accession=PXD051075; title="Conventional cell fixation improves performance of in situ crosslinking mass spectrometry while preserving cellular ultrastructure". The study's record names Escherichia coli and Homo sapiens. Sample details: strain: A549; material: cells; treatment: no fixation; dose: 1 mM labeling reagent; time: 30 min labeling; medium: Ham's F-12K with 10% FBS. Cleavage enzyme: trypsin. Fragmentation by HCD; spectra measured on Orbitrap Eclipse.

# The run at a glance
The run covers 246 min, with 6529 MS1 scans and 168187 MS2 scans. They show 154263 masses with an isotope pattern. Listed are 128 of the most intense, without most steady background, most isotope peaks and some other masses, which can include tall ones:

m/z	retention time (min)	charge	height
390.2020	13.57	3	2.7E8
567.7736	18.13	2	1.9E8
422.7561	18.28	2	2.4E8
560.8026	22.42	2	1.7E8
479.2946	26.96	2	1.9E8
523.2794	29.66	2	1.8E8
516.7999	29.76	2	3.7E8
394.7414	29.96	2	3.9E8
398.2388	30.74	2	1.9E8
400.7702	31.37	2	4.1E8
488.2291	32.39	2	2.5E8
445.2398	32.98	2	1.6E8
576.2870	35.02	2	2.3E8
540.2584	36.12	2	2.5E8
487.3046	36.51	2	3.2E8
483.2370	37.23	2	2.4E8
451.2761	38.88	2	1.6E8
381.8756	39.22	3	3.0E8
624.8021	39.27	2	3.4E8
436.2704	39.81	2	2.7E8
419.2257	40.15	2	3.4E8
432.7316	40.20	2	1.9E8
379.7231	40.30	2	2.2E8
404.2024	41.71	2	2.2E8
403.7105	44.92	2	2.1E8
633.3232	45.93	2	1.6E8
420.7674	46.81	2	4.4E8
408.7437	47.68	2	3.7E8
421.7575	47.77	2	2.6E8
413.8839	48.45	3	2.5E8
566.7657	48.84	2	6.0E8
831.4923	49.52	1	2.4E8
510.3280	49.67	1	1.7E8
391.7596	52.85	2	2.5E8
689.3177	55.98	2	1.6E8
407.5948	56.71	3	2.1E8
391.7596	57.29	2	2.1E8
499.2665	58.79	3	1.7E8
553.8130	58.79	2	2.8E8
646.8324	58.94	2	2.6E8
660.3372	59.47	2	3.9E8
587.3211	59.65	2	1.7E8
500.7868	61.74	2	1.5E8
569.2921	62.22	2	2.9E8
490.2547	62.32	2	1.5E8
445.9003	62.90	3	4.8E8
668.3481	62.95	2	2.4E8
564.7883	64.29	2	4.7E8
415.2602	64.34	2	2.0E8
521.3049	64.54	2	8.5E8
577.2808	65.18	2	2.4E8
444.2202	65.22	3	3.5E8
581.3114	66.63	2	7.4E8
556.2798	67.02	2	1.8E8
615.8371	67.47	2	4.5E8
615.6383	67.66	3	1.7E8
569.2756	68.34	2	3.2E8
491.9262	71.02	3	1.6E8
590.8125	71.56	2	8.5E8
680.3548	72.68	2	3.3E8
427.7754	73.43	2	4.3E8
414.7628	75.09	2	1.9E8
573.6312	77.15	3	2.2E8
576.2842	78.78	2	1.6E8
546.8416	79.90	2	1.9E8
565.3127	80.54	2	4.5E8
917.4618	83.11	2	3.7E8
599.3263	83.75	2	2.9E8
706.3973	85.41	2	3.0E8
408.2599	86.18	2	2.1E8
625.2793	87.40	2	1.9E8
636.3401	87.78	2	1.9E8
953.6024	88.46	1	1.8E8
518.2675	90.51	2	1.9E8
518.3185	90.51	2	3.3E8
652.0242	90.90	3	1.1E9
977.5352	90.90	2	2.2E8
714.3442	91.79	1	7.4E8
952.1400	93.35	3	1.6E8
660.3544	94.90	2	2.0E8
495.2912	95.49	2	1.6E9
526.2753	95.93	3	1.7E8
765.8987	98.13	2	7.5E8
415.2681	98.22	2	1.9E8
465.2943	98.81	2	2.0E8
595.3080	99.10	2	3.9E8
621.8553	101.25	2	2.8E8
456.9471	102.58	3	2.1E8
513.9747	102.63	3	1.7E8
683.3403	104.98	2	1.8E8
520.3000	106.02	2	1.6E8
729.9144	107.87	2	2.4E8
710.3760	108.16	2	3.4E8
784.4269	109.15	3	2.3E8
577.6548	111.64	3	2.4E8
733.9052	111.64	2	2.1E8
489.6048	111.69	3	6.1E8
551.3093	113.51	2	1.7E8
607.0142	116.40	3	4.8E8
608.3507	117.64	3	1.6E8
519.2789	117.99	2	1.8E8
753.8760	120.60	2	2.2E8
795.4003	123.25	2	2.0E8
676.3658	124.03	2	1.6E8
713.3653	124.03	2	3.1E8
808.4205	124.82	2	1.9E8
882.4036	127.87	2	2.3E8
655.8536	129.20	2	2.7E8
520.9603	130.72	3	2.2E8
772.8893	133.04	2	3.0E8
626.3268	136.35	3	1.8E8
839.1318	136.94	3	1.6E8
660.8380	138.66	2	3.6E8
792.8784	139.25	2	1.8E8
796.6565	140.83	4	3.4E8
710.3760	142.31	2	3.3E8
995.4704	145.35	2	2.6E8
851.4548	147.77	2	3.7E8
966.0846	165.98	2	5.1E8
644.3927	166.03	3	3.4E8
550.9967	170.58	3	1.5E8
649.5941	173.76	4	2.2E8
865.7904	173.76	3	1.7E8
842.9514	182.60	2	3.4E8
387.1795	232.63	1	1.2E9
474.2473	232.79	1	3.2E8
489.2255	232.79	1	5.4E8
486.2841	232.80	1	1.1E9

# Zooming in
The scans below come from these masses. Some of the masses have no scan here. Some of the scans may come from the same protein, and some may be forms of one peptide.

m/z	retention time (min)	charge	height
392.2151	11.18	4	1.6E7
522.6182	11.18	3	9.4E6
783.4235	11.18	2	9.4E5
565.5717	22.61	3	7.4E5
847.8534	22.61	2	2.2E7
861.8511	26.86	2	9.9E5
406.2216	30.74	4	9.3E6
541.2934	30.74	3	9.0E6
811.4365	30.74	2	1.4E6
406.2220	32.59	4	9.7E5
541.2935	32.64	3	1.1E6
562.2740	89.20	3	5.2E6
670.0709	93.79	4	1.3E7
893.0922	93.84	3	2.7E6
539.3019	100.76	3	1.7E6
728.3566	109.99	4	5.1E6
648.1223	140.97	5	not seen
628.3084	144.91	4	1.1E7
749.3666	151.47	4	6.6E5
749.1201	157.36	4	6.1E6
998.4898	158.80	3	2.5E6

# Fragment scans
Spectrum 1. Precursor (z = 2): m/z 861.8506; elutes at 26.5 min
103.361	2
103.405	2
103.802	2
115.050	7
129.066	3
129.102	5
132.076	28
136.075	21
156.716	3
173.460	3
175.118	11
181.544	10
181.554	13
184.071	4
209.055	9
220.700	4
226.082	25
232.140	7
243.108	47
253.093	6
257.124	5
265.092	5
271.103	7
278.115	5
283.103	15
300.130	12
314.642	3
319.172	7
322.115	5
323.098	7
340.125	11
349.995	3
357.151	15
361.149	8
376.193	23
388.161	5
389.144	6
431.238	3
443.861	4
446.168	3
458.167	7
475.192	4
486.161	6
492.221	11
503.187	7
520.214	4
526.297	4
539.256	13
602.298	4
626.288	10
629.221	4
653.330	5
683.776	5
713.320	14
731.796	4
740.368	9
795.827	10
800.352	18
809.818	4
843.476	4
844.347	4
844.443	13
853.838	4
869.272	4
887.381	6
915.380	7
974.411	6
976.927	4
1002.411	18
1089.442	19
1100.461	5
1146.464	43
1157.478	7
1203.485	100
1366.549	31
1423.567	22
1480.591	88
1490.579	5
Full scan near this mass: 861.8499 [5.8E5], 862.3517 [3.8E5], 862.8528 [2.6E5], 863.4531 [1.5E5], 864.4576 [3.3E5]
Ions assigned: 115.05 int(GG), 136.08 imm. Y, 175.12 y1, 226.08 b2-17, 232.14 y2, 243.11 b2, 278.12 int(GGY), 283.10 b3-17, 300.13 b3, 319.17 y3, 340.13 b4-17, 357.15 b4, 376.19 y4, 492.22 a5, 503.19 b5-17, 520.21 b5, 539.26 y5, 626.29 y6, 683.78 y14^2+, 713.32 y7, 731.80 y16-18^2+, 795.83 y17-18^2+, 800.35 y8, 915.38 y9, 1002.41 y10, 1089.44 y11, 1146.46 y12, 1203.49 y13, 1366.55 y14, 1423.57 y15, 1480.59 y16
Assignment: NQGGYGGSSS(+27.99)SSSYGSGR 45%; alternatively NQGGYGGSS(+27.99)SSSSYGSGR 35%; alternatively NQGGYGGS(+27.99)SSSSSYGSGR 5%
These differ only in where the modification sits.
Source protein: Heterogeneous nuclear ribonucleoprotein A1 (HNRNPA1, P09651) (or a close relative)

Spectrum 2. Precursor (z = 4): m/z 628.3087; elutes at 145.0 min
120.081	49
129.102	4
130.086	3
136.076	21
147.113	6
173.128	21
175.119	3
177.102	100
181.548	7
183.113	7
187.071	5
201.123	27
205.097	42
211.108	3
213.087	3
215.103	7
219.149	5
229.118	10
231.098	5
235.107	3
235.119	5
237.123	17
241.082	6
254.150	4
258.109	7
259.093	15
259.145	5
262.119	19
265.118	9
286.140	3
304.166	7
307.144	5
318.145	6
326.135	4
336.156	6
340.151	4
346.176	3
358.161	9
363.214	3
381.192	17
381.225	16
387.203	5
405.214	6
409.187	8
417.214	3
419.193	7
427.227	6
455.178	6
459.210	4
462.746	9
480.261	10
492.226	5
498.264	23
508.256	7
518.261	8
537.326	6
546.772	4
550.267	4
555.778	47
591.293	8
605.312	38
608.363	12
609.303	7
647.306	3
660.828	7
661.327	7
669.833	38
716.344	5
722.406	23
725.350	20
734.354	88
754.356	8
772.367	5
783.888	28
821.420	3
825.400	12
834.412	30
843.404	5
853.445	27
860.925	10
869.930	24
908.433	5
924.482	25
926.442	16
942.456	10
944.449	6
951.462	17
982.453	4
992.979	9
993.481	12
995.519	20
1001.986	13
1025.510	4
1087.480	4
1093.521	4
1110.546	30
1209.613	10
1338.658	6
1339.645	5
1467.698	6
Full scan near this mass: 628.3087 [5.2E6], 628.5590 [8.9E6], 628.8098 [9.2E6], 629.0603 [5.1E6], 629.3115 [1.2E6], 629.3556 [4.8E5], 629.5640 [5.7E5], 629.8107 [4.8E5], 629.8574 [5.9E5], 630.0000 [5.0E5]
Ions assigned: 120.08 imm. F, 129.10 y1-18, 130.09 y1-17, 136.08 imm. Y, 147.11 y1, 173.13 int(VT-28), 177.10 a2, 183.11 int(VT-18), 187.07 int(DA), 201.12 int(VT), 205.10 b2, 211.11 int(VE-18), 215.10 int(VD), 229.12 int(VE), 231.10 int(EE-28), 235.11 int(YA), 235.12 int(PH), 237.12 int(TY-28), 241.08 int(EE-18), 258.11 int(DAA), 259.09 int(EE), 262.12 b3, 265.12 int(TY), 286.14 int(VDA), 304.17 int(GFV), 318.15 int(TYA-18), 336.16 int(TYA), 340.15 int(VEE-18), 358.16 int(VEE), 363.21 y3-18, 381.19 a4, 381.23 y3, 405.21 int(GFVT), 409.19 b4, 427.23 y7^2+, 459.21 int(TVEE), 462.75 y8^2+, 480.26 a5, 498.26 y9^2+, 508.26 b5, 537.33 y4, 546.77 y10-18^2+, 555.78 y10^2+, 591.29 b6-18, 605.31 y11^2+, 608.36 y5, 609.30 b6, 660.83 y12-18^2+, 661.33 y12-18^2+ iso1, 669.83 y12^2+, 722.41 y6, 725.35 y13-18^2+, 734.35 y13^2+, 754.36 b7-18, 772.37 b7, 783.89 y14^2+, 825.40 b8-18, 834.41 y15^2+, 843.40 b8, 853.45 y7, 860.93 y16-18^2+, 869.93 y16^2+, 924.48 y8, 926.44 b9-18, 942.46 y17-18^2+, 944.45 b9, 951.46 y17^2+, 992.98 y18-18^2+, 993.48 y18-17^2+, 995.52 y9, 1001.99 y18^2+, 1025.51 b10-18, 1093.52 y10-17, 1110.55 y10, 1209.61 y11, 1338.66 y12, 1467.70 y13
Assignment: GFGFVTYATVEEVDAAMNARPHK 99%
Source protein: Heterogeneous nuclear ribonucleoprotein A1 (HNRNPA1, P09651) (or a close relative)

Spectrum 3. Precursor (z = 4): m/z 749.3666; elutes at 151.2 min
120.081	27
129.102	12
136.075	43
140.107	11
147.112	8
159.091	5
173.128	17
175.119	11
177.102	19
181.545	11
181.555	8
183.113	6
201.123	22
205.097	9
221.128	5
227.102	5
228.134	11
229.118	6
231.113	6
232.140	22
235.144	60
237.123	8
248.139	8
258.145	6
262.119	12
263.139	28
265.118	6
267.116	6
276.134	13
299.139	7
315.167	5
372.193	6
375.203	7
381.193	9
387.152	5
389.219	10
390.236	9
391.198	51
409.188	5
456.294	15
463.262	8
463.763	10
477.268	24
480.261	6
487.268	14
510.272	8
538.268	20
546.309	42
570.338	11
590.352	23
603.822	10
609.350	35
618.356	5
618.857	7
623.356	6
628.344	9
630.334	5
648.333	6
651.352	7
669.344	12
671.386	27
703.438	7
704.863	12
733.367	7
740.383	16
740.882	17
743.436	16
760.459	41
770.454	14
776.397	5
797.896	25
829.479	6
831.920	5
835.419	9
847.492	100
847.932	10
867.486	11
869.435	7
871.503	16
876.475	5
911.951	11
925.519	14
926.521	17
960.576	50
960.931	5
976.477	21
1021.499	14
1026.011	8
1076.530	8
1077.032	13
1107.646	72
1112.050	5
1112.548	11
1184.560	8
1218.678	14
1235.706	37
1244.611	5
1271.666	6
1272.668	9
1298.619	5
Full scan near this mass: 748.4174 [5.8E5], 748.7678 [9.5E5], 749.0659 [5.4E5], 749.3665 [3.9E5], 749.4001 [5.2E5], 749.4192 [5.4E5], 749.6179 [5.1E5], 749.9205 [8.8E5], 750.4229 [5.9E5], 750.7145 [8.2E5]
Compared with scan 2, the neutral mass is about 484.23 Da heavier. Shared peaks include that scan's b2, b3 and b4. Shifted by that mass, divided by the ion's charge: that scan's y7^2+ to 669.34 (y11^2+ here), y8^2+ to 704.86 (y12^2+ here), y9^2+ to 740.38 (y13^2+ here), y10^2+ to 797.90 (y14^2+ here), y12^2+ to 911.95 (y16^2+ here).
Ions assigned: 120.08 imm. F, 136.08 imm. Y, 175.12 y1, 177.10 a2, 205.10 b2, 232.14 y2, 262.12 b3, 381.19 a4, 409.19 b4, 603.82 y10^2+, 669.34 y11^2+, 704.86 y12^2+, 740.38 y13^2+, 740.88 y13^2+ iso1, 797.90 y14^2+, 911.95 y16^2+, 976.48 y17^2+, 1026.01 y18^2+, 1076.53 y19^2+, 1077.03 y19^2+ iso1, 1112.05 y20^2+, 1112.55 y20^2+ iso1
Assignment: GFGFVTYATVEEVDAAMNARPHK(+57.02)VDGR 50%; alternatively GFGFVTYATVEEVDAAMNARPH(+57.02)KVDGR 10%; alternatively GFGFVTYATVEEVDAAMNARPHKVD(+57.02)GR 10%
These differ only in where the modification sits.
Source protein: Heterogeneous nuclear ribonucleoprotein A1 (HNRNPA1, P09651) (or a close relative), if the peptide is right

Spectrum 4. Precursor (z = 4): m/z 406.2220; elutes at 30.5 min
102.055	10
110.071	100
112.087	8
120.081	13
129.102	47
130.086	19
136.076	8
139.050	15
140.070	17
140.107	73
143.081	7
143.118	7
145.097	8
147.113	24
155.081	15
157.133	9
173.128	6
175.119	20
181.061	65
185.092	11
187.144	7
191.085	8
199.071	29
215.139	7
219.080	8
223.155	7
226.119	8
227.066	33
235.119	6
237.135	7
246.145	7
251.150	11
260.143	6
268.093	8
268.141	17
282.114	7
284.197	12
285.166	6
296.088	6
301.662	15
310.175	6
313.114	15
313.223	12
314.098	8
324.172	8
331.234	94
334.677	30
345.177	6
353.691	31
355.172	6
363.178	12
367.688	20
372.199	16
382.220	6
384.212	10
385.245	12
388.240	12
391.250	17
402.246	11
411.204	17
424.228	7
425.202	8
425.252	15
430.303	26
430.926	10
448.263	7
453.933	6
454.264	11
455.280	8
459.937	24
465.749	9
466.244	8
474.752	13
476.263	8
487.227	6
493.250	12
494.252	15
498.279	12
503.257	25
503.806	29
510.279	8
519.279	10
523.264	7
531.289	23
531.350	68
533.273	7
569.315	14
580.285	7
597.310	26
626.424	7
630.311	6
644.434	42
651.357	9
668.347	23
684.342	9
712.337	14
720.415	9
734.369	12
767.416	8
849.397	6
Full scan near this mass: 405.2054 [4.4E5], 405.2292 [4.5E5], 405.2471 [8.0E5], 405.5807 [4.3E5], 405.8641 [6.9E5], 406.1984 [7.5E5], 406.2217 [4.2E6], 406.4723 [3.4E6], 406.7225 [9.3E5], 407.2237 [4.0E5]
Ions assigned: 102.06 a1, 110.07 imm. H, 112.09 imm. R-17, 129.10 y1-18, 130.09 y1-17, 147.11 y1, 226.12 int(PGA), 227.07 b2-18, 313.22 y2-18, 314.10 b3-18, 331.23 y2, 363.18 int(PGAH), 372.20 int(SQR), 382.22 int(QRP), 385.25 int(TVK(+56.03)), 388.24 y10^3+, 391.25 y6^2+, 430.30 y3, 430.93 y11^3+, 455.28 y8^2+, 459.94 y12^3+, 476.26 int(PGAHL), 487.23 int(DSQR), 498.28 y13^3+, 503.81 y9^2+, 531.35 y4, 626.42 y5-18, 644.43 y5
Assignment: EDSQRPGAHLTVK(+56.03)K 90%
Source protein: Heterogeneous nuclear ribonucleoprotein A1 (HNRNPA1, P09651) (or a close relative)

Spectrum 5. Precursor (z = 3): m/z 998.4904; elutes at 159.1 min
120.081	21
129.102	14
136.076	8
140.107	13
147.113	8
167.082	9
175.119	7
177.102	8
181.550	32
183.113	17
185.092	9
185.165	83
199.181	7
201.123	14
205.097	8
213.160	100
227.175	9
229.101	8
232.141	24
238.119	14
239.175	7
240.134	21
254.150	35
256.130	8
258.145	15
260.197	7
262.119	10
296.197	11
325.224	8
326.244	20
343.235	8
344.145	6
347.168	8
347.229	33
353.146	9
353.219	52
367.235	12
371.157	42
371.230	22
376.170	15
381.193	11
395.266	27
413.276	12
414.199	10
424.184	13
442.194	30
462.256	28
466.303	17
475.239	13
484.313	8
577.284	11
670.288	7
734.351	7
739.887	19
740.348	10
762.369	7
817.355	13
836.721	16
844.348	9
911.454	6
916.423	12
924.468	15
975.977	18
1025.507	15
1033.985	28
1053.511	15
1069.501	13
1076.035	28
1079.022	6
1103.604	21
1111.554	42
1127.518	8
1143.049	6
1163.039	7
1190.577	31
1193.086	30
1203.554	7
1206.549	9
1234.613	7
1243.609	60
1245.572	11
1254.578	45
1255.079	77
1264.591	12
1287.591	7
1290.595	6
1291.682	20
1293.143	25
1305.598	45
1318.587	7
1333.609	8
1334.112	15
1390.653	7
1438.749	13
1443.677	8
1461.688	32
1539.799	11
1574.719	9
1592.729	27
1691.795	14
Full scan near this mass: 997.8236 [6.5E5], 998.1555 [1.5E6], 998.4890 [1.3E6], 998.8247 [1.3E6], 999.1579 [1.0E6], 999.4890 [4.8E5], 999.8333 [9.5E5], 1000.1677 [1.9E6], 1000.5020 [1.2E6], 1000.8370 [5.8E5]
Relative to scan 2, this peptide measures about 483.24 Da heavier. The peaks in common include that scan's b2 and b3. Moved by the same mass, divided by the ion's charge: scan 2's y9^2+ to 739.89 (y13^2+ here), y12^2+ to 911.45 (y16^2+ here), y13^2+ to 975.98 (y17^2+ here), y14^2+ to 1025.51 (y18^2+ here), y15^2+ to 1076.04 (y19^2+ here).
Ions assigned: 120.08 imm. F, 136.08 imm. Y, 175.12 y1, 177.10 a2, 205.10 b2, 232.14 y2, 262.12 b3, 347.17 y3, 739.89 y13^2+, 911.45 y16^2+, 975.98 y17^2+, 1025.51 y18^2+, 1076.04 y19^2+, 1111.55 y20^2+, 1193.09 y21^2+, 1234.61 y22-18^2+, 1243.61 y22^2+, 1293.14 y23^2+
Assignment: GFGFVTYATVEEVDAAMNARPHK(+56.03)VDGR 80%
Source protein: Heterogeneous nuclear ribonucleoprotein A1 (HNRNPA1, P09651) (or a close relative), if the peptide is right

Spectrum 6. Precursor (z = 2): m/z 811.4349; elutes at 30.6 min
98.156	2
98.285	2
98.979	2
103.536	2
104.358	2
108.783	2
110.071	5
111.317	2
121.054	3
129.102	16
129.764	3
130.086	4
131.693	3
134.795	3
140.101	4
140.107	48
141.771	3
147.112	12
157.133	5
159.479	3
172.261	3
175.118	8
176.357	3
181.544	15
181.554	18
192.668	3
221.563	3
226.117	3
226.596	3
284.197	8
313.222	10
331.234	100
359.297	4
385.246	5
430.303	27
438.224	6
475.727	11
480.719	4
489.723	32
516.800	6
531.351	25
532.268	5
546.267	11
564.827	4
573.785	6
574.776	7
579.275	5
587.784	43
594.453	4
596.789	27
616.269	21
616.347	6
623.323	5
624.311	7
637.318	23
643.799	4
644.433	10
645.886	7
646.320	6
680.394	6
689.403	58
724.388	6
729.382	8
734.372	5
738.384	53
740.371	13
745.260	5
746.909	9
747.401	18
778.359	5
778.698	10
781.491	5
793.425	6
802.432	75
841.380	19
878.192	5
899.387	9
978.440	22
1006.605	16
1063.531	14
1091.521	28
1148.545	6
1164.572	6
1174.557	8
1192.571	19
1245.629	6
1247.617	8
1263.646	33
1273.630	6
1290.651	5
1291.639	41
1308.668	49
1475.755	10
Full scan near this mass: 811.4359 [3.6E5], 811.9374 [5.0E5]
The same neutral mass as scan 4, in a different charge state and at about the same time. Recurring here: scan 4's y1, y2, y3, y4 and y5.
Ions assigned: 110.07 imm. H, 129.10 y1-18, 130.09 y1-17, 147.11 y1, 226.12 int(PGA), 284.20 int(VK(+56.03)), 313.22 y2-18, 331.23 y2, 385.25 int(TVK(+56.03)), 430.30 y3, 480.72 b9-18^2+, 489.72 b9^2+, 531.35 y4, 546.27 b10^2+, 587.78 b11-18^2+, 596.79 b11^2+, 616.27 b5, 637.32 b12-18^2+, 644.43 y5, 645.89 y11^2+, 646.32 b12^2+, 680.39 y12-18^2+, 689.40 y12^2+, 729.38 b13-18^2+, 738.38 b13^2+, 746.91 y13^2+, 781.49 y6, 802.43 p-18^2+, 841.38 b8, 978.44 b9, 1006.61 y9, 1063.53 a10, 1091.52 b10, 1164.57 a11, 1174.56 b11-18, 1192.57 b11, 1263.65 a12, 1273.63 b12-18, 1291.64 b12, 1475.76 b13
Assignment: EDSQRPGAHLTVK(+56.03)K 90%
Source protein: Heterogeneous nuclear ribonucleoprotein A1 (HNRNPA1, P09651) (or a close relative)

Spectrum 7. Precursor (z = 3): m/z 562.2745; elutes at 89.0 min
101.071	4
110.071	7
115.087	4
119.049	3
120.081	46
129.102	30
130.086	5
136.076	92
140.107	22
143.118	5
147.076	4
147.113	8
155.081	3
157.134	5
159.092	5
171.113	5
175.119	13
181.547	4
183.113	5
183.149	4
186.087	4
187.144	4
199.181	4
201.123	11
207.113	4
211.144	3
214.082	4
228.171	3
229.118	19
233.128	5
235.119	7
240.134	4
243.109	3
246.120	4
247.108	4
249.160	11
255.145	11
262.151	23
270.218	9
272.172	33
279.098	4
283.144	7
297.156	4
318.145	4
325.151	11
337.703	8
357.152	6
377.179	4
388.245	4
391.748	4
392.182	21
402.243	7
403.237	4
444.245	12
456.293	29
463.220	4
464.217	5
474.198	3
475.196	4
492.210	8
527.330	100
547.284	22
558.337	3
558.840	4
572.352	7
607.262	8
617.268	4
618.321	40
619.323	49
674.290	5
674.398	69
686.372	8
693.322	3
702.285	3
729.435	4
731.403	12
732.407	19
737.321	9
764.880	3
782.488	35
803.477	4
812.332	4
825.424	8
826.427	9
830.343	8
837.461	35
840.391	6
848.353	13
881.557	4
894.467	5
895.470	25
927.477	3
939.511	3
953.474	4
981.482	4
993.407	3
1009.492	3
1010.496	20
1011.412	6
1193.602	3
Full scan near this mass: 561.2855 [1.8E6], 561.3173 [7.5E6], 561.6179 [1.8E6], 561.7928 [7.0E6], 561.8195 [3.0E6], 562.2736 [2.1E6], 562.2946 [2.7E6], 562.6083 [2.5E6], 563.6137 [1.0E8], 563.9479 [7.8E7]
Ions assigned: 101.07 imm. Q, 120.08 imm. F, 136.08 imm. Y, 147.08 a2, 155.08 int(GP), 175.12 y1, 186.09 int(GQ), 214.08 b3-18, 243.11 int(GGQ), 255.15 y2-17, 272.17 y2, 318.15 int(GPY), 337.70 y5^2+, 403.24 int(FAK(+56.03)), 456.29 y3, 464.22 a5, 474.20 b5-18, 492.21 b5, 527.33 y4, 674.40 y5, 702.29 b9-18, 830.34 b10-18, 837.46 y6, 848.35 b10, 993.41 b11-18, 1011.41 b11, 1193.60 y11
Assignment: SSGPYGGGGQYFAK(+56.03)PR 40%
Source protein: Heterogeneous nuclear ribonucleoprotein A1 (HNRNPA1, P09651), if the peptide is right

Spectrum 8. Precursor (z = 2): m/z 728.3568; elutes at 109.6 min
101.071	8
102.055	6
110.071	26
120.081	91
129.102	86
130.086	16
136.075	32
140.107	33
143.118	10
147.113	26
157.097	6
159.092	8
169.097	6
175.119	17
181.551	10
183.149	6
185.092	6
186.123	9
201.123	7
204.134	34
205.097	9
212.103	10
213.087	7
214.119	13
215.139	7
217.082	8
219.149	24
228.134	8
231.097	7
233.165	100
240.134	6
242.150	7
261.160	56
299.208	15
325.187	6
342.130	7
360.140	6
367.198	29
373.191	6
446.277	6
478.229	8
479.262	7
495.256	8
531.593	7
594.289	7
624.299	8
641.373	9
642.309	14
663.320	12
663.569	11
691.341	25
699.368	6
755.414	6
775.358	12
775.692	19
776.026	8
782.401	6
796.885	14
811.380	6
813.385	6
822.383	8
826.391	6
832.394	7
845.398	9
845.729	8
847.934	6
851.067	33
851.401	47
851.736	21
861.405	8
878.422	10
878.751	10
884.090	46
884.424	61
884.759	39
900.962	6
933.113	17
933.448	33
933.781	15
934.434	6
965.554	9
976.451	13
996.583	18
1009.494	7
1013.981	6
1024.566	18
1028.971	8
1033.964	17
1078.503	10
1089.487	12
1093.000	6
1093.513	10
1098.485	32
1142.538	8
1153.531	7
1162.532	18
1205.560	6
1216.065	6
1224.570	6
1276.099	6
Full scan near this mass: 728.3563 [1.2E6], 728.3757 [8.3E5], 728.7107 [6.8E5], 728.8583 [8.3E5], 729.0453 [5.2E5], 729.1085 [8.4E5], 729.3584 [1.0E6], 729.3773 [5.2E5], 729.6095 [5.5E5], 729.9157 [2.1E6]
Ions assigned: 101.07 imm. Q, 102.06 imm. E, 110.07 imm. H, 120.08 imm. F, 129.10 y1-18, 130.09 y1-17, 136.08 imm. Y, 147.11 y1, 186.12 y2-18, 204.13 y2, 367.20 y3, 478.23 y4-17, 495.26 y4, 624.30 y5, 934.43 y7, 1205.56 y9
Assignment: HLRDYFEQYGK 90%
Source protein: Heterogeneous nuclear ribonucleoprotein A1 (HNRNPA1, P09651) (or a close relative)

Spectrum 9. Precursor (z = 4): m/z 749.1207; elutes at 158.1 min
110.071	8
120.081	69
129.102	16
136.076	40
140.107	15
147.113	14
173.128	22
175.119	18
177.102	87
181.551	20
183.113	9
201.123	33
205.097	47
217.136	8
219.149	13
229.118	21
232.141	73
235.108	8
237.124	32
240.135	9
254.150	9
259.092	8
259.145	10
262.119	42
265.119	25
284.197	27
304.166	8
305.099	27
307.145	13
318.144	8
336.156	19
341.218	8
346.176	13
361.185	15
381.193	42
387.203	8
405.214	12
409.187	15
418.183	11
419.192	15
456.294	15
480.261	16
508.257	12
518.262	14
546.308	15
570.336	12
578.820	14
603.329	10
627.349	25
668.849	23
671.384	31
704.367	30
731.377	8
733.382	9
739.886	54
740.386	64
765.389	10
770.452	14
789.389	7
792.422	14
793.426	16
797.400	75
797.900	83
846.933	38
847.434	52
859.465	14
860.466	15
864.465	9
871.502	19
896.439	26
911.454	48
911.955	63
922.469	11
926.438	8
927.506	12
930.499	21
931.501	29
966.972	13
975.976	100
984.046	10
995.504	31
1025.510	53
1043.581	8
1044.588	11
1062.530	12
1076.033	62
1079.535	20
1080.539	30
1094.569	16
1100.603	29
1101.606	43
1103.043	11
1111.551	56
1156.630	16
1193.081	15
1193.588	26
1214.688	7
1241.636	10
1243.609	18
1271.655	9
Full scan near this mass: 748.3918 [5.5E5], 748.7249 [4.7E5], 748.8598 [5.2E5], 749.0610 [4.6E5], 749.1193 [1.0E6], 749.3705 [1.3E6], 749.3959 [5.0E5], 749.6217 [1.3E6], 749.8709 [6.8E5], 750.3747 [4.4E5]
Against scan 2, this peptide measures about 483.25 Da heavier. Shared peaks include that scan's b2, b3, b4 and b5. Moved by the same mass, divided by the ion's charge: that scan's y3 to 864.47 (y7 here), y7^2+ to 668.85 (y11^2+ here), y8^2+ to 704.37 (y12^2+ here), y9^2+ to 739.89 (y13^2+ here), y10^2+ to 797.40 (y14^2+ here).
Ions assigned: 110.07 imm. H, 120.08 imm. F, 136.08 imm. Y, 173.13 int(VT-28), 175.12 y1, 177.10 a2, 183.11 int(VT-18), 201.12 int(VT), 205.10 b2, 229.12 int(VE), 232.14 y2, 235.11 int(YA), 237.12 int(TY-28), 259.09 int(EE), 262.12 b3, 265.12 int(TY), 284.20 int(K(+56.03)V), 304.17 int(GFV), 318.14 int(TYA-18), 336.16 int(TYA), 381.19 a4, 405.21 int(GFVT), 409.19 b4, 480.26 a5, 508.26 b5, 546.31 y9^2+, 603.33 y10^2+, 668.85 y11^2+, 704.37 y12^2+, 731.38 y13-17^2+, 739.89 y13^2+, 740.39 y13^2+ iso1, 797.40 y14^2+, 797.90 y14^2+ iso1, 846.93 y15^2+, 847.43 y15^2+ iso1, 864.47 y7, 911.45 y16^2+, 911.96 y16^2+ iso1, 926.44 b9-18, 966.97 y17-18^2+, 975.98 y17^2+, 1025.51 y18^2+, 1076.03 y19^2+, 1103.04 y20-17^2+, 1111.55 y20^2+, 1193.08 y21^2+, 1193.59 y21^2+ iso1, 1243.61 y22^2+
Assignment: GFGFVTYATVEEVDAAMNARPHK(+56.03)VDGR 90%
Source protein: Heterogeneous nuclear ribonucleoprotein A1 (HNRNPA1, P09651) (or a close relative)

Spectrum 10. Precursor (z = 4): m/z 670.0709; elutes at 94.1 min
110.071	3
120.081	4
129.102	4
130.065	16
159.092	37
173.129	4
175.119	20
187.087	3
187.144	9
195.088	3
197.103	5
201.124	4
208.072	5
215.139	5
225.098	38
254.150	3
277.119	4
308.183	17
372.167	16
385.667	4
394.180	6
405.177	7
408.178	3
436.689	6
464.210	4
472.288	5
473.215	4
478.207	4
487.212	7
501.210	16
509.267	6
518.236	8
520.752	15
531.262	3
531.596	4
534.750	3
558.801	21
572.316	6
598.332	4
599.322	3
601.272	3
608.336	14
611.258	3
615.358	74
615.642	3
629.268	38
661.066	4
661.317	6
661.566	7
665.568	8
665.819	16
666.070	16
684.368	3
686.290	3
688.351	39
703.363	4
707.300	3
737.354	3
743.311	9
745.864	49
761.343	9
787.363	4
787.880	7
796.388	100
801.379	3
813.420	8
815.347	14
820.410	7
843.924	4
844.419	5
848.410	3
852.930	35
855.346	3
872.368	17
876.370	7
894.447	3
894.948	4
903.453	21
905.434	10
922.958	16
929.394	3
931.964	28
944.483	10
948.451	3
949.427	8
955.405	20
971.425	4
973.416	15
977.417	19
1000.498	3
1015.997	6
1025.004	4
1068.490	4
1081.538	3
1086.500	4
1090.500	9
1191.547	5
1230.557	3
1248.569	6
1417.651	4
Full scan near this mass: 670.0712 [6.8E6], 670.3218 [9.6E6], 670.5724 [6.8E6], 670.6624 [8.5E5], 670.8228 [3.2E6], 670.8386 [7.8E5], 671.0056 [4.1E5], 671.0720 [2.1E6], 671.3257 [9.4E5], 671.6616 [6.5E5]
Ions assigned: 110.07 imm. H, 120.08 imm. F, 159.09 imm. W, 175.12 y1, 187.14 int(TL-28), 197.10 a2, 215.14 int(TL), 225.10 b2, 277.12 int(FE), 308.18 y5^2+, 372.17 b3, 405.18 int(FEQ), 408.18 b6^2+, 436.69 b7^2+, 473.22 a4, 478.21 b8-18^2+, 487.21 b8^2+, 501.21 b4, 509.27 y8^2+, 531.26 y13^3+, 531.60 y13^3+ iso1, 534.75 b9-18^2+, 558.80 y9^2+, 598.33 y5-17, 601.27 a5, 608.34 y10^2+, 611.26 b5-18, 615.36 y5, 629.27 b5, 665.57 p-18^4+, 665.82 p-17^4+, 666.07 p-17^4+ iso1, 688.35 y11^2+, 737.35 y12-17^2+, 745.86 y12^2+, 787.88 y13-17^2+, 796.39 y13^2+, 815.35 b6, 843.92 y14-18^2+, 844.42 y14-17^2+, 852.93 y14^2+, 855.35 b7-17, 872.37 b7, 894.45 y15-18^2+, 894.95 y15-17^2+, 903.45 y15^2+, 922.96 y16-18^2+, 931.96 y16^2+, 955.41 b8-18, 973.42 b8, 1000.50 y8-17, 1016.00 y17-18^2+, 1025.00 y17^2+, 1068.49 b9-18, 1086.50 b9
Assignment: SHFEQWGTLTDC(+57.02)VVMRDPNTKR 99%
Source protein: Heterogeneous nuclear ribonucleoprotein A1 (HNRNPA1, P09651) (or a close relative)

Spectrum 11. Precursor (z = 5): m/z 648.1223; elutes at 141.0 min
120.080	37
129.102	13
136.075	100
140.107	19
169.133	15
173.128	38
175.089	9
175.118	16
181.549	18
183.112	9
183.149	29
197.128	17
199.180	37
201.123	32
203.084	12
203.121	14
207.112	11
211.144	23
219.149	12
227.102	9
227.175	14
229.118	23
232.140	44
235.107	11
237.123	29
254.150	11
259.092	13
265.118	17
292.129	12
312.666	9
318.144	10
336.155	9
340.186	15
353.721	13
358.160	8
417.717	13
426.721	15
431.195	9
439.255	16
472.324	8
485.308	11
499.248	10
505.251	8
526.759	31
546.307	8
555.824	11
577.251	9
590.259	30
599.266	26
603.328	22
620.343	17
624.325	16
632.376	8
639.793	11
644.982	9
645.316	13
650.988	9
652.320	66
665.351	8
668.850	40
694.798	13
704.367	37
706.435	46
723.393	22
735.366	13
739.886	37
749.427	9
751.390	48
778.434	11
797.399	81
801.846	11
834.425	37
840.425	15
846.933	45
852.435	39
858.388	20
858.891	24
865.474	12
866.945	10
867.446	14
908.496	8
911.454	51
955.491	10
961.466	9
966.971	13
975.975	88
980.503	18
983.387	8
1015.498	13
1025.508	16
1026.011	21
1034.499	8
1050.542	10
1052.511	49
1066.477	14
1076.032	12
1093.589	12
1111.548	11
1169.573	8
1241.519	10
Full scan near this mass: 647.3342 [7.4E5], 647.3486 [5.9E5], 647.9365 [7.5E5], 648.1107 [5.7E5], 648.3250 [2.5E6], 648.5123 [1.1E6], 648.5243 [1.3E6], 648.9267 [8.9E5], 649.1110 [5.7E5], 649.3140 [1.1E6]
Relative to scan 9, this peptide measures about 243.12 Da heavier. The peaks in common include scan 9's y13^2+, y14^2+, y15^2+, y16^2+, y17^2+, y18^2+, y19^2+ and y20^2+. Shifted by that mass: scan 9's b3 to 505.25 (b5 here), b4 to 652.32 (b6 here), b5 to 751.39 (b7 here).
Ions assigned: 120.08 imm. F, 136.08 imm. Y, 173.13 int(VT-28), 175.09 int(AM-28), 175.12 y1, 183.11 int(VT-18), 201.12 int(VT), 203.08 int(AM), 207.11 int(YA-28), 229.12 int(VE), 232.14 y2, 235.11 int(YA), 237.12 int(TY-28), 259.09 int(EE), 265.12 int(TY), 318.14 int(TYA-18), 336.16 int(TYA), 358.16 int(VEE), 417.72 b8-18^2+, 426.72 b8^2+, 499.25 b9-18^2+, 505.25 b5, 546.31 y9^2+, 603.33 y10^2+, 624.33 a6, 650.99 y17^3+, 652.32 b6, 668.85 y11^2+, 704.37 y12^2+, 723.39 a7, 739.89 y13^2+, 751.39 b7, 797.40 y14^2+, 834.43 b8-18, 846.93 y15^2+, 852.44 b8, 911.45 y16^2+, 966.97 y17-18^2+, 975.98 y17^2+, 1015.50 b9, 1025.51 y18^2+, 1026.01 y18^2+ iso1, 1076.03 y19^2+, 1111.55 y20^2+, 1169.57 b11-18
Assignment: SRGFGFVTYATVEEVDAAMNARPHK(+56.03)VDGR 90%
Source protein: Heterogeneous nuclear ribonucleoprotein A1 (HNRNPA1, P09651) (or a close relative)

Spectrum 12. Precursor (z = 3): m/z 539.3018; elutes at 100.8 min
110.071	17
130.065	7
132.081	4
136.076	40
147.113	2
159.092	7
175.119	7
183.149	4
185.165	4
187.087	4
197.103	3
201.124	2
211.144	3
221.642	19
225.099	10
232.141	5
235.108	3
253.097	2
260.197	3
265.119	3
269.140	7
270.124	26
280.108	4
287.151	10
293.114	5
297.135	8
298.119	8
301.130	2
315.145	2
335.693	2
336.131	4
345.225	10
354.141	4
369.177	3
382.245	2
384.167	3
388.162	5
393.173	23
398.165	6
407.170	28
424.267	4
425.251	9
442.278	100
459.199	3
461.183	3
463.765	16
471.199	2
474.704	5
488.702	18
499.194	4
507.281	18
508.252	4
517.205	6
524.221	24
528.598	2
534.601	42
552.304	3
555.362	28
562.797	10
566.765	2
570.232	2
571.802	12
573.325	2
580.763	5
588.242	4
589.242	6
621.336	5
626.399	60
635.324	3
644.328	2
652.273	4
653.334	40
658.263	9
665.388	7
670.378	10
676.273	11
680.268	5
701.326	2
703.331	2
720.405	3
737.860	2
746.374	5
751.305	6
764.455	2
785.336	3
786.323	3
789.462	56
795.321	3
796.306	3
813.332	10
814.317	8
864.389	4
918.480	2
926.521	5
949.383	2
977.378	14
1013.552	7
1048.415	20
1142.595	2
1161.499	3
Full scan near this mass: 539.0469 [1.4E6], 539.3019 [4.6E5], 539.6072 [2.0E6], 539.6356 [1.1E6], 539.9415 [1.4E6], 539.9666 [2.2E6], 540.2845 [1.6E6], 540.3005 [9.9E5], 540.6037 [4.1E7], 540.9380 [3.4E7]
Ions assigned: nothing assigned
Assignment: not identified

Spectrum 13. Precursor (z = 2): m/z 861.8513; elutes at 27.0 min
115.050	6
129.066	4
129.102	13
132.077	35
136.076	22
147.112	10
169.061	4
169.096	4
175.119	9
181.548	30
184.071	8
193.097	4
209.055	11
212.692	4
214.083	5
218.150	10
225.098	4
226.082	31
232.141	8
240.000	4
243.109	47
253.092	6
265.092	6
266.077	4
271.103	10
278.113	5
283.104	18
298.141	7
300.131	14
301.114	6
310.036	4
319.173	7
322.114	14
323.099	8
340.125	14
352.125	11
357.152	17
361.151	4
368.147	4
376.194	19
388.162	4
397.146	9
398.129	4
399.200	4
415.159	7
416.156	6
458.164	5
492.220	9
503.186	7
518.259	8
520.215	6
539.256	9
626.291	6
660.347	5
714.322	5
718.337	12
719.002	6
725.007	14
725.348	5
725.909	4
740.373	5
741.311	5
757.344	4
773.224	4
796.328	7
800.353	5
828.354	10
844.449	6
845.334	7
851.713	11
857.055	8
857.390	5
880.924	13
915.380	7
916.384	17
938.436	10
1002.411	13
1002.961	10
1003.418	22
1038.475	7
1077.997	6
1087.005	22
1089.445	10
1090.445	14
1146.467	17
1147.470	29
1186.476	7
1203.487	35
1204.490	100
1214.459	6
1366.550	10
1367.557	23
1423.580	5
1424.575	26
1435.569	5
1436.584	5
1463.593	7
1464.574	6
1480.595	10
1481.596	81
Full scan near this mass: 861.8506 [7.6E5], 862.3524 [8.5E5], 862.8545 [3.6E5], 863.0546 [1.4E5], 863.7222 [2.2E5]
Ions assigned: 136.08 imm. Y, 175.12 y1, 225.10 b2-18, 226.08 b2-17, 232.14 y2, 243.11 b2, 278.11 int(GGY), 283.10 b3-17, 300.13 b3, 319.17 y3, 340.13 b4-17, 357.15 b4, 376.19 y4, 492.22 a5, 503.19 b5-17, 520.22 b5, 539.26 y5, 626.29 y6, 741.31 y7, 828.35 y8, 915.38 y9, 1002.41 y10, 1089.45 y11, 1146.47 y12, 1203.49 y13, 1366.55 y14, 1423.58 y15, 1480.60 y16
Assignment: NQGGYGGSSSSS(+27.99)SYGSGR 65%; alternatively NQGGYGGSSS(+27.99)SSSYGSGR 15%; alternatively NQGGYGGSSSS(+27.99)SSYGSGR 5%
These differ only in where the modification sits.
Source protein: Heterogeneous nuclear ribonucleoprotein A1 (HNRNPA1, P09651) (or a close relative)

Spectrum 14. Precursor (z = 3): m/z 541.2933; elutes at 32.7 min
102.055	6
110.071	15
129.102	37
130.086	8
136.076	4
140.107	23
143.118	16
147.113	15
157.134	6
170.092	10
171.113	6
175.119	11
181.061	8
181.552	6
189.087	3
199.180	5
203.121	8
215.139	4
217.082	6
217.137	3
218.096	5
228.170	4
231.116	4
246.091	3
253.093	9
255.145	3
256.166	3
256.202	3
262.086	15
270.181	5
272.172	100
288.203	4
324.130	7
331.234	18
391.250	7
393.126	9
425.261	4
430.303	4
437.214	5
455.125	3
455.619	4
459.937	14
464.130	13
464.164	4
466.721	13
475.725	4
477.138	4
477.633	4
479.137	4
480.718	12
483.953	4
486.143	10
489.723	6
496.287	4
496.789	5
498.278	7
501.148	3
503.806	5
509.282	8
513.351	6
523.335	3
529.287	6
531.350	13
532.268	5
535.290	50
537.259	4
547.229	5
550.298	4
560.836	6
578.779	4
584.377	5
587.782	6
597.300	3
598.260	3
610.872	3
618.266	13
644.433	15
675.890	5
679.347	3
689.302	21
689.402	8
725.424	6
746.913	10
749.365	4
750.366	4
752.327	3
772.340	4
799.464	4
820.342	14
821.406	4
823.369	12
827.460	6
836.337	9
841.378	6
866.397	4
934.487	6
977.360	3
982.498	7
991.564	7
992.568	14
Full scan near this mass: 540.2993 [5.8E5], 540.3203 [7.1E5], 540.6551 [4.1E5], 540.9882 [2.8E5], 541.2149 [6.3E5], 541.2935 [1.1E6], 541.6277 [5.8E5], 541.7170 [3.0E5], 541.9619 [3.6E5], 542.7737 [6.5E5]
Same neutral mass as scan 4, in a different charge state, but 2 min later. The peaks in common include scan 4's y2, y3, y4, y5, y6^2+, y9^2+, y12^3+ and y13^3+.
Ions assigned: 102.06 a1, 110.07 imm. H, 129.10 y1-18, 130.09 y1-17, 147.11 y1, 217.08 a2, 331.23 y2, 391.25 y6^2+, 430.30 y3, 459.94 y12^3+, 480.72 b9-18^2+, 489.72 b9^2+, 498.28 y13^3+, 503.81 y9^2+, 531.35 y4, 535.29 p-18^3+, 537.26 b10-18^2+, 587.78 b11-18^2+, 598.26 b5-18, 644.43 y5, 689.40 y12^2+, 746.91 y13^2+, 752.33 b7-18, 823.37 b8-18, 841.38 b8
Assignment: EDSQRPGAHLTVK(+56.03)K 90%
Source protein: Heterogeneous nuclear ribonucleoprotein A1 (HNRNPA1, P09651) (or a close relative)

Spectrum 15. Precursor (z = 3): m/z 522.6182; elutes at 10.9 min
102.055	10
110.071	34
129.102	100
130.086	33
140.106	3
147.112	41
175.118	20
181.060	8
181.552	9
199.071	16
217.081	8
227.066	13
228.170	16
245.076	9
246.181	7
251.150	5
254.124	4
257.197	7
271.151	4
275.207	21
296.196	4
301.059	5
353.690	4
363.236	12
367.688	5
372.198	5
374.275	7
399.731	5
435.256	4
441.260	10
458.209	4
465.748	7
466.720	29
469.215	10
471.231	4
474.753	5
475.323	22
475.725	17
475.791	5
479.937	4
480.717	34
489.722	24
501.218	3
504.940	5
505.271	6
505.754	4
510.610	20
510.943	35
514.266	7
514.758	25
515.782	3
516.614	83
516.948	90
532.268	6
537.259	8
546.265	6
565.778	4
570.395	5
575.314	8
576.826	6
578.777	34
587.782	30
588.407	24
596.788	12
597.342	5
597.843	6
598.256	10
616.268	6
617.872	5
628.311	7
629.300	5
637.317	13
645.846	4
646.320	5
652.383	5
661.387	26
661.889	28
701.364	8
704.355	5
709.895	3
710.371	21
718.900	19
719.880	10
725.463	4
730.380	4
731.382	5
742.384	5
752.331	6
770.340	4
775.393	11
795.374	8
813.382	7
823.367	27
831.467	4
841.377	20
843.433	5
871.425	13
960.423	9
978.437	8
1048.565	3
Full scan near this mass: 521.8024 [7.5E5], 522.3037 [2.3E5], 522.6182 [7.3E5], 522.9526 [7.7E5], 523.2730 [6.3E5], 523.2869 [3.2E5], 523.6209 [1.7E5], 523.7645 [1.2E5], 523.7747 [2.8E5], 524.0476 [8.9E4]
Against scan 6, the neutral mass is about 56.02 Da lighter. Recurring here: that scan's b5, b8, b9, b9^2+, b10^2+, b11^2+, b12^2+ and y1. Shifted by that mass, divided by the ion's charge: that scan's b13^2+ to 710.37, y2 to 275.21, y3 to 374.28, y4 to 475.32, y5 to 588.41.
Ions assigned: 102.06 a1, 110.07 imm. H, 129.10 y1-18, 130.09 y1-17, 147.11 y1, 217.08 a2, 227.07 b2-18, 228.17 int(VK), 245.08 b2, 251.15 int(HL), 257.20 y2-18, 275.21 y2, 363.24 y6^2+, 372.20 int(SQR), 374.28 y3, 441.26 y12^3+, 475.32 y4, 475.79 y9^2+, 480.72 b9-18^2+, 489.72 b9^2+, 516.61 p-18^3+, 516.95 p-18^3+ iso1, 537.26 b10-18^2+, 546.27 b10^2+, 570.40 y5-18, 587.78 b11-18^2+, 588.41 y5, 596.79 b11^2+, 598.26 b5-18, 616.27 b5, 617.87 y11^2+, 637.32 b12-18^2+, 646.32 b12^2+, 652.38 y12-18^2+, 661.39 y12^2+, 661.89 y12^2+ iso1, 701.36 b13-18^2+, 709.90 y13-18^2+, 710.37 b13^2+, 718.90 y13^2+, 725.46 y6, 752.33 b7-18, 770.34 b7, 813.38 a8, 823.37 b8-18, 841.38 b8, 960.42 b9-18, 978.44 b9
Assignment: EDSQRPGAHLTVKK 99%
Source protein: Heterogeneous nuclear ribonucleoprotein A1 (HNRNPA1, P09651) (or a close relative)
Probable co-eluting peptide: NRAEASLER, charge 2, m/z 523.27; its peaks: 175.12 y1, 271.15 b2, 471.23 b4, 575.31 y5, 629.30 b6, 704.36 y6, 742.38 b7, 775.39 y7, 871.43 b8

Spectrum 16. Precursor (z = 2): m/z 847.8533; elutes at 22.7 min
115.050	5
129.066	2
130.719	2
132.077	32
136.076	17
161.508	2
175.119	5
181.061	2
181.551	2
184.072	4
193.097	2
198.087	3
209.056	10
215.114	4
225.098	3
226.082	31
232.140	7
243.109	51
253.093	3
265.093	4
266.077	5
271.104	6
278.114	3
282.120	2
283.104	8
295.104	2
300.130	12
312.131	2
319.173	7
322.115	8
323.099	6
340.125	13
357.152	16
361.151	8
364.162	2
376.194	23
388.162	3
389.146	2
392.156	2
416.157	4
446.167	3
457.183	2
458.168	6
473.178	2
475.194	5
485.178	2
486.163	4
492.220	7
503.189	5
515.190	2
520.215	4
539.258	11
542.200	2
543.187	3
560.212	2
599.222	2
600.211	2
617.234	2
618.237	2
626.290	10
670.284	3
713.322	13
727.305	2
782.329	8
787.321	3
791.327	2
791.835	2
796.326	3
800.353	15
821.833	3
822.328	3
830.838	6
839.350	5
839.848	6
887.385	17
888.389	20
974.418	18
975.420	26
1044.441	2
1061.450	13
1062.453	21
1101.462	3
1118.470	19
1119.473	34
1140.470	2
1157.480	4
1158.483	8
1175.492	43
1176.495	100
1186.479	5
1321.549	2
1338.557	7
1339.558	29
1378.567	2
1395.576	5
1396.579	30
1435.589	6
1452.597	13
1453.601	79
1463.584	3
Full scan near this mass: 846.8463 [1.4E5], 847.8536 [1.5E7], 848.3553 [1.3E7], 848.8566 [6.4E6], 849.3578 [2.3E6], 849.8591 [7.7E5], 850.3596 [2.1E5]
Ions assigned: 115.05 int(GG), 136.08 imm. Y, 175.12 y1, 215.11 a2, 225.10 b2-18, 226.08 b2-17, 232.14 y2, 243.11 b2, 278.11 int(GGY), 282.12 b3-18, 283.10 b3-17, 300.13 b3, 319.17 y3, 340.13 b4-17, 357.15 b4, 376.19 y4, 492.22 a5, 503.19 b5-17, 520.22 b5, 539.26 y5, 560.21 b6-17, 617.23 b7-17, 626.29 y6, 713.32 y7, 800.35 y8, 887.39 y9, 974.42 y10, 1061.45 y11, 1118.47 y12, 1157.48 y13-18, 1175.49 y13, 1338.56 y14, 1395.58 y15, 1452.60 y16
Assignment: NQGGYGGSSSSSSYGSGR 99%
Source protein: Heterogeneous nuclear ribonucleoprotein A1 (HNRNPA1, P09651) (or a close relative)

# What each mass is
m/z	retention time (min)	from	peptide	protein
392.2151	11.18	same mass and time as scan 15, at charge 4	EDSQRPGAHLTVKK	HNRNPA1 (or a close relative)
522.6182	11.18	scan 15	EDSQRPGAHLTVKK	HNRNPA1 (or a close relative)
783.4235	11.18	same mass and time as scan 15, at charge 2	EDSQRPGAHLTVKK	HNRNPA1 (or a close relative)
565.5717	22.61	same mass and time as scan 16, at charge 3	NQGGYGGSSSSSSYGSGR	HNRNPA1 (or a close relative)
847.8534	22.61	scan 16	NQGGYGGSSSSSSYGSGR	HNRNPA1 (or a close relative)
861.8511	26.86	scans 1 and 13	NQGGYGGSSSSS(+27.99)SYGSGR (site uncertain)	HNRNPA1 (or a close relative)
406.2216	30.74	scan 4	EDSQRPGAHLTVK(+56.03)K	HNRNPA1 (or a close relative)
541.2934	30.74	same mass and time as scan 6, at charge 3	EDSQRPGAHLTVK(+56.03)K	HNRNPA1 (or a close relative)
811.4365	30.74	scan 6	EDSQRPGAHLTVK(+56.03)K	HNRNPA1 (or a close relative)
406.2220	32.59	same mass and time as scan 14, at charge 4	EDSQRPGAHLTVK(+56.03)K	HNRNPA1 (or a close relative)
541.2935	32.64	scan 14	EDSQRPGAHLTVK(+56.03)K	HNRNPA1 (or a close relative)
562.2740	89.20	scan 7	SSGPYGGGGQYFAK(+56.03)PR (only a guess)	HNRNPA1, if the peptide is right
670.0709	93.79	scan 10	SHFEQWGTLTDC(+57.02)VVMRDPNTKR	HNRNPA1 (or a close relative)
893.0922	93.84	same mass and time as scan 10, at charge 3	SHFEQWGTLTDC(+57.02)VVMRDPNTKR	HNRNPA1 (or a close relative)
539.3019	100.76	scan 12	no label	-
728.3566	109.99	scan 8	HLRDYFEQYGK	HNRNPA1 (or a close relative)
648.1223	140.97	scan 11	SRGFGFVTYATVEEVDAAMNARPHK(+56.03)VDGR	HNRNPA1 (or a close relative)
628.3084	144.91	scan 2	GFGFVTYATVEEVDAAMNARPHK	HNRNPA1 (or a close relative)
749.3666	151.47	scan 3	GFGFVTYATVEEVDAAMNARPHK(+57.02)VDGR (uncertain)	HNRNPA1 (or a close relative), if the peptide is right
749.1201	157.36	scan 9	GFGFVTYATVEEVDAAMNARPHK(+56.03)VDGR	HNRNPA1 (or a close relative)
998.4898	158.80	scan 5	GFGFVTYATVEEVDAAMNARPHK(+56.03)VDGR (uncertain)	HNRNPA1 (or a close relative), if the peptide is right

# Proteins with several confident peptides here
- Scans 1, 2, 4, 6, 8, 9, 10, 11, 13, 14, 15 and 16: 7 peptides of Heterogeneous nuclear ribonucleoprotein A1 (HNRNPA1, P09651). These scans cover residues 32-82, 93-106, 120-130 and 353-370 of its 372 residues. Each could also come from a close relative. Scans 3, 5 and 7 may belong here too.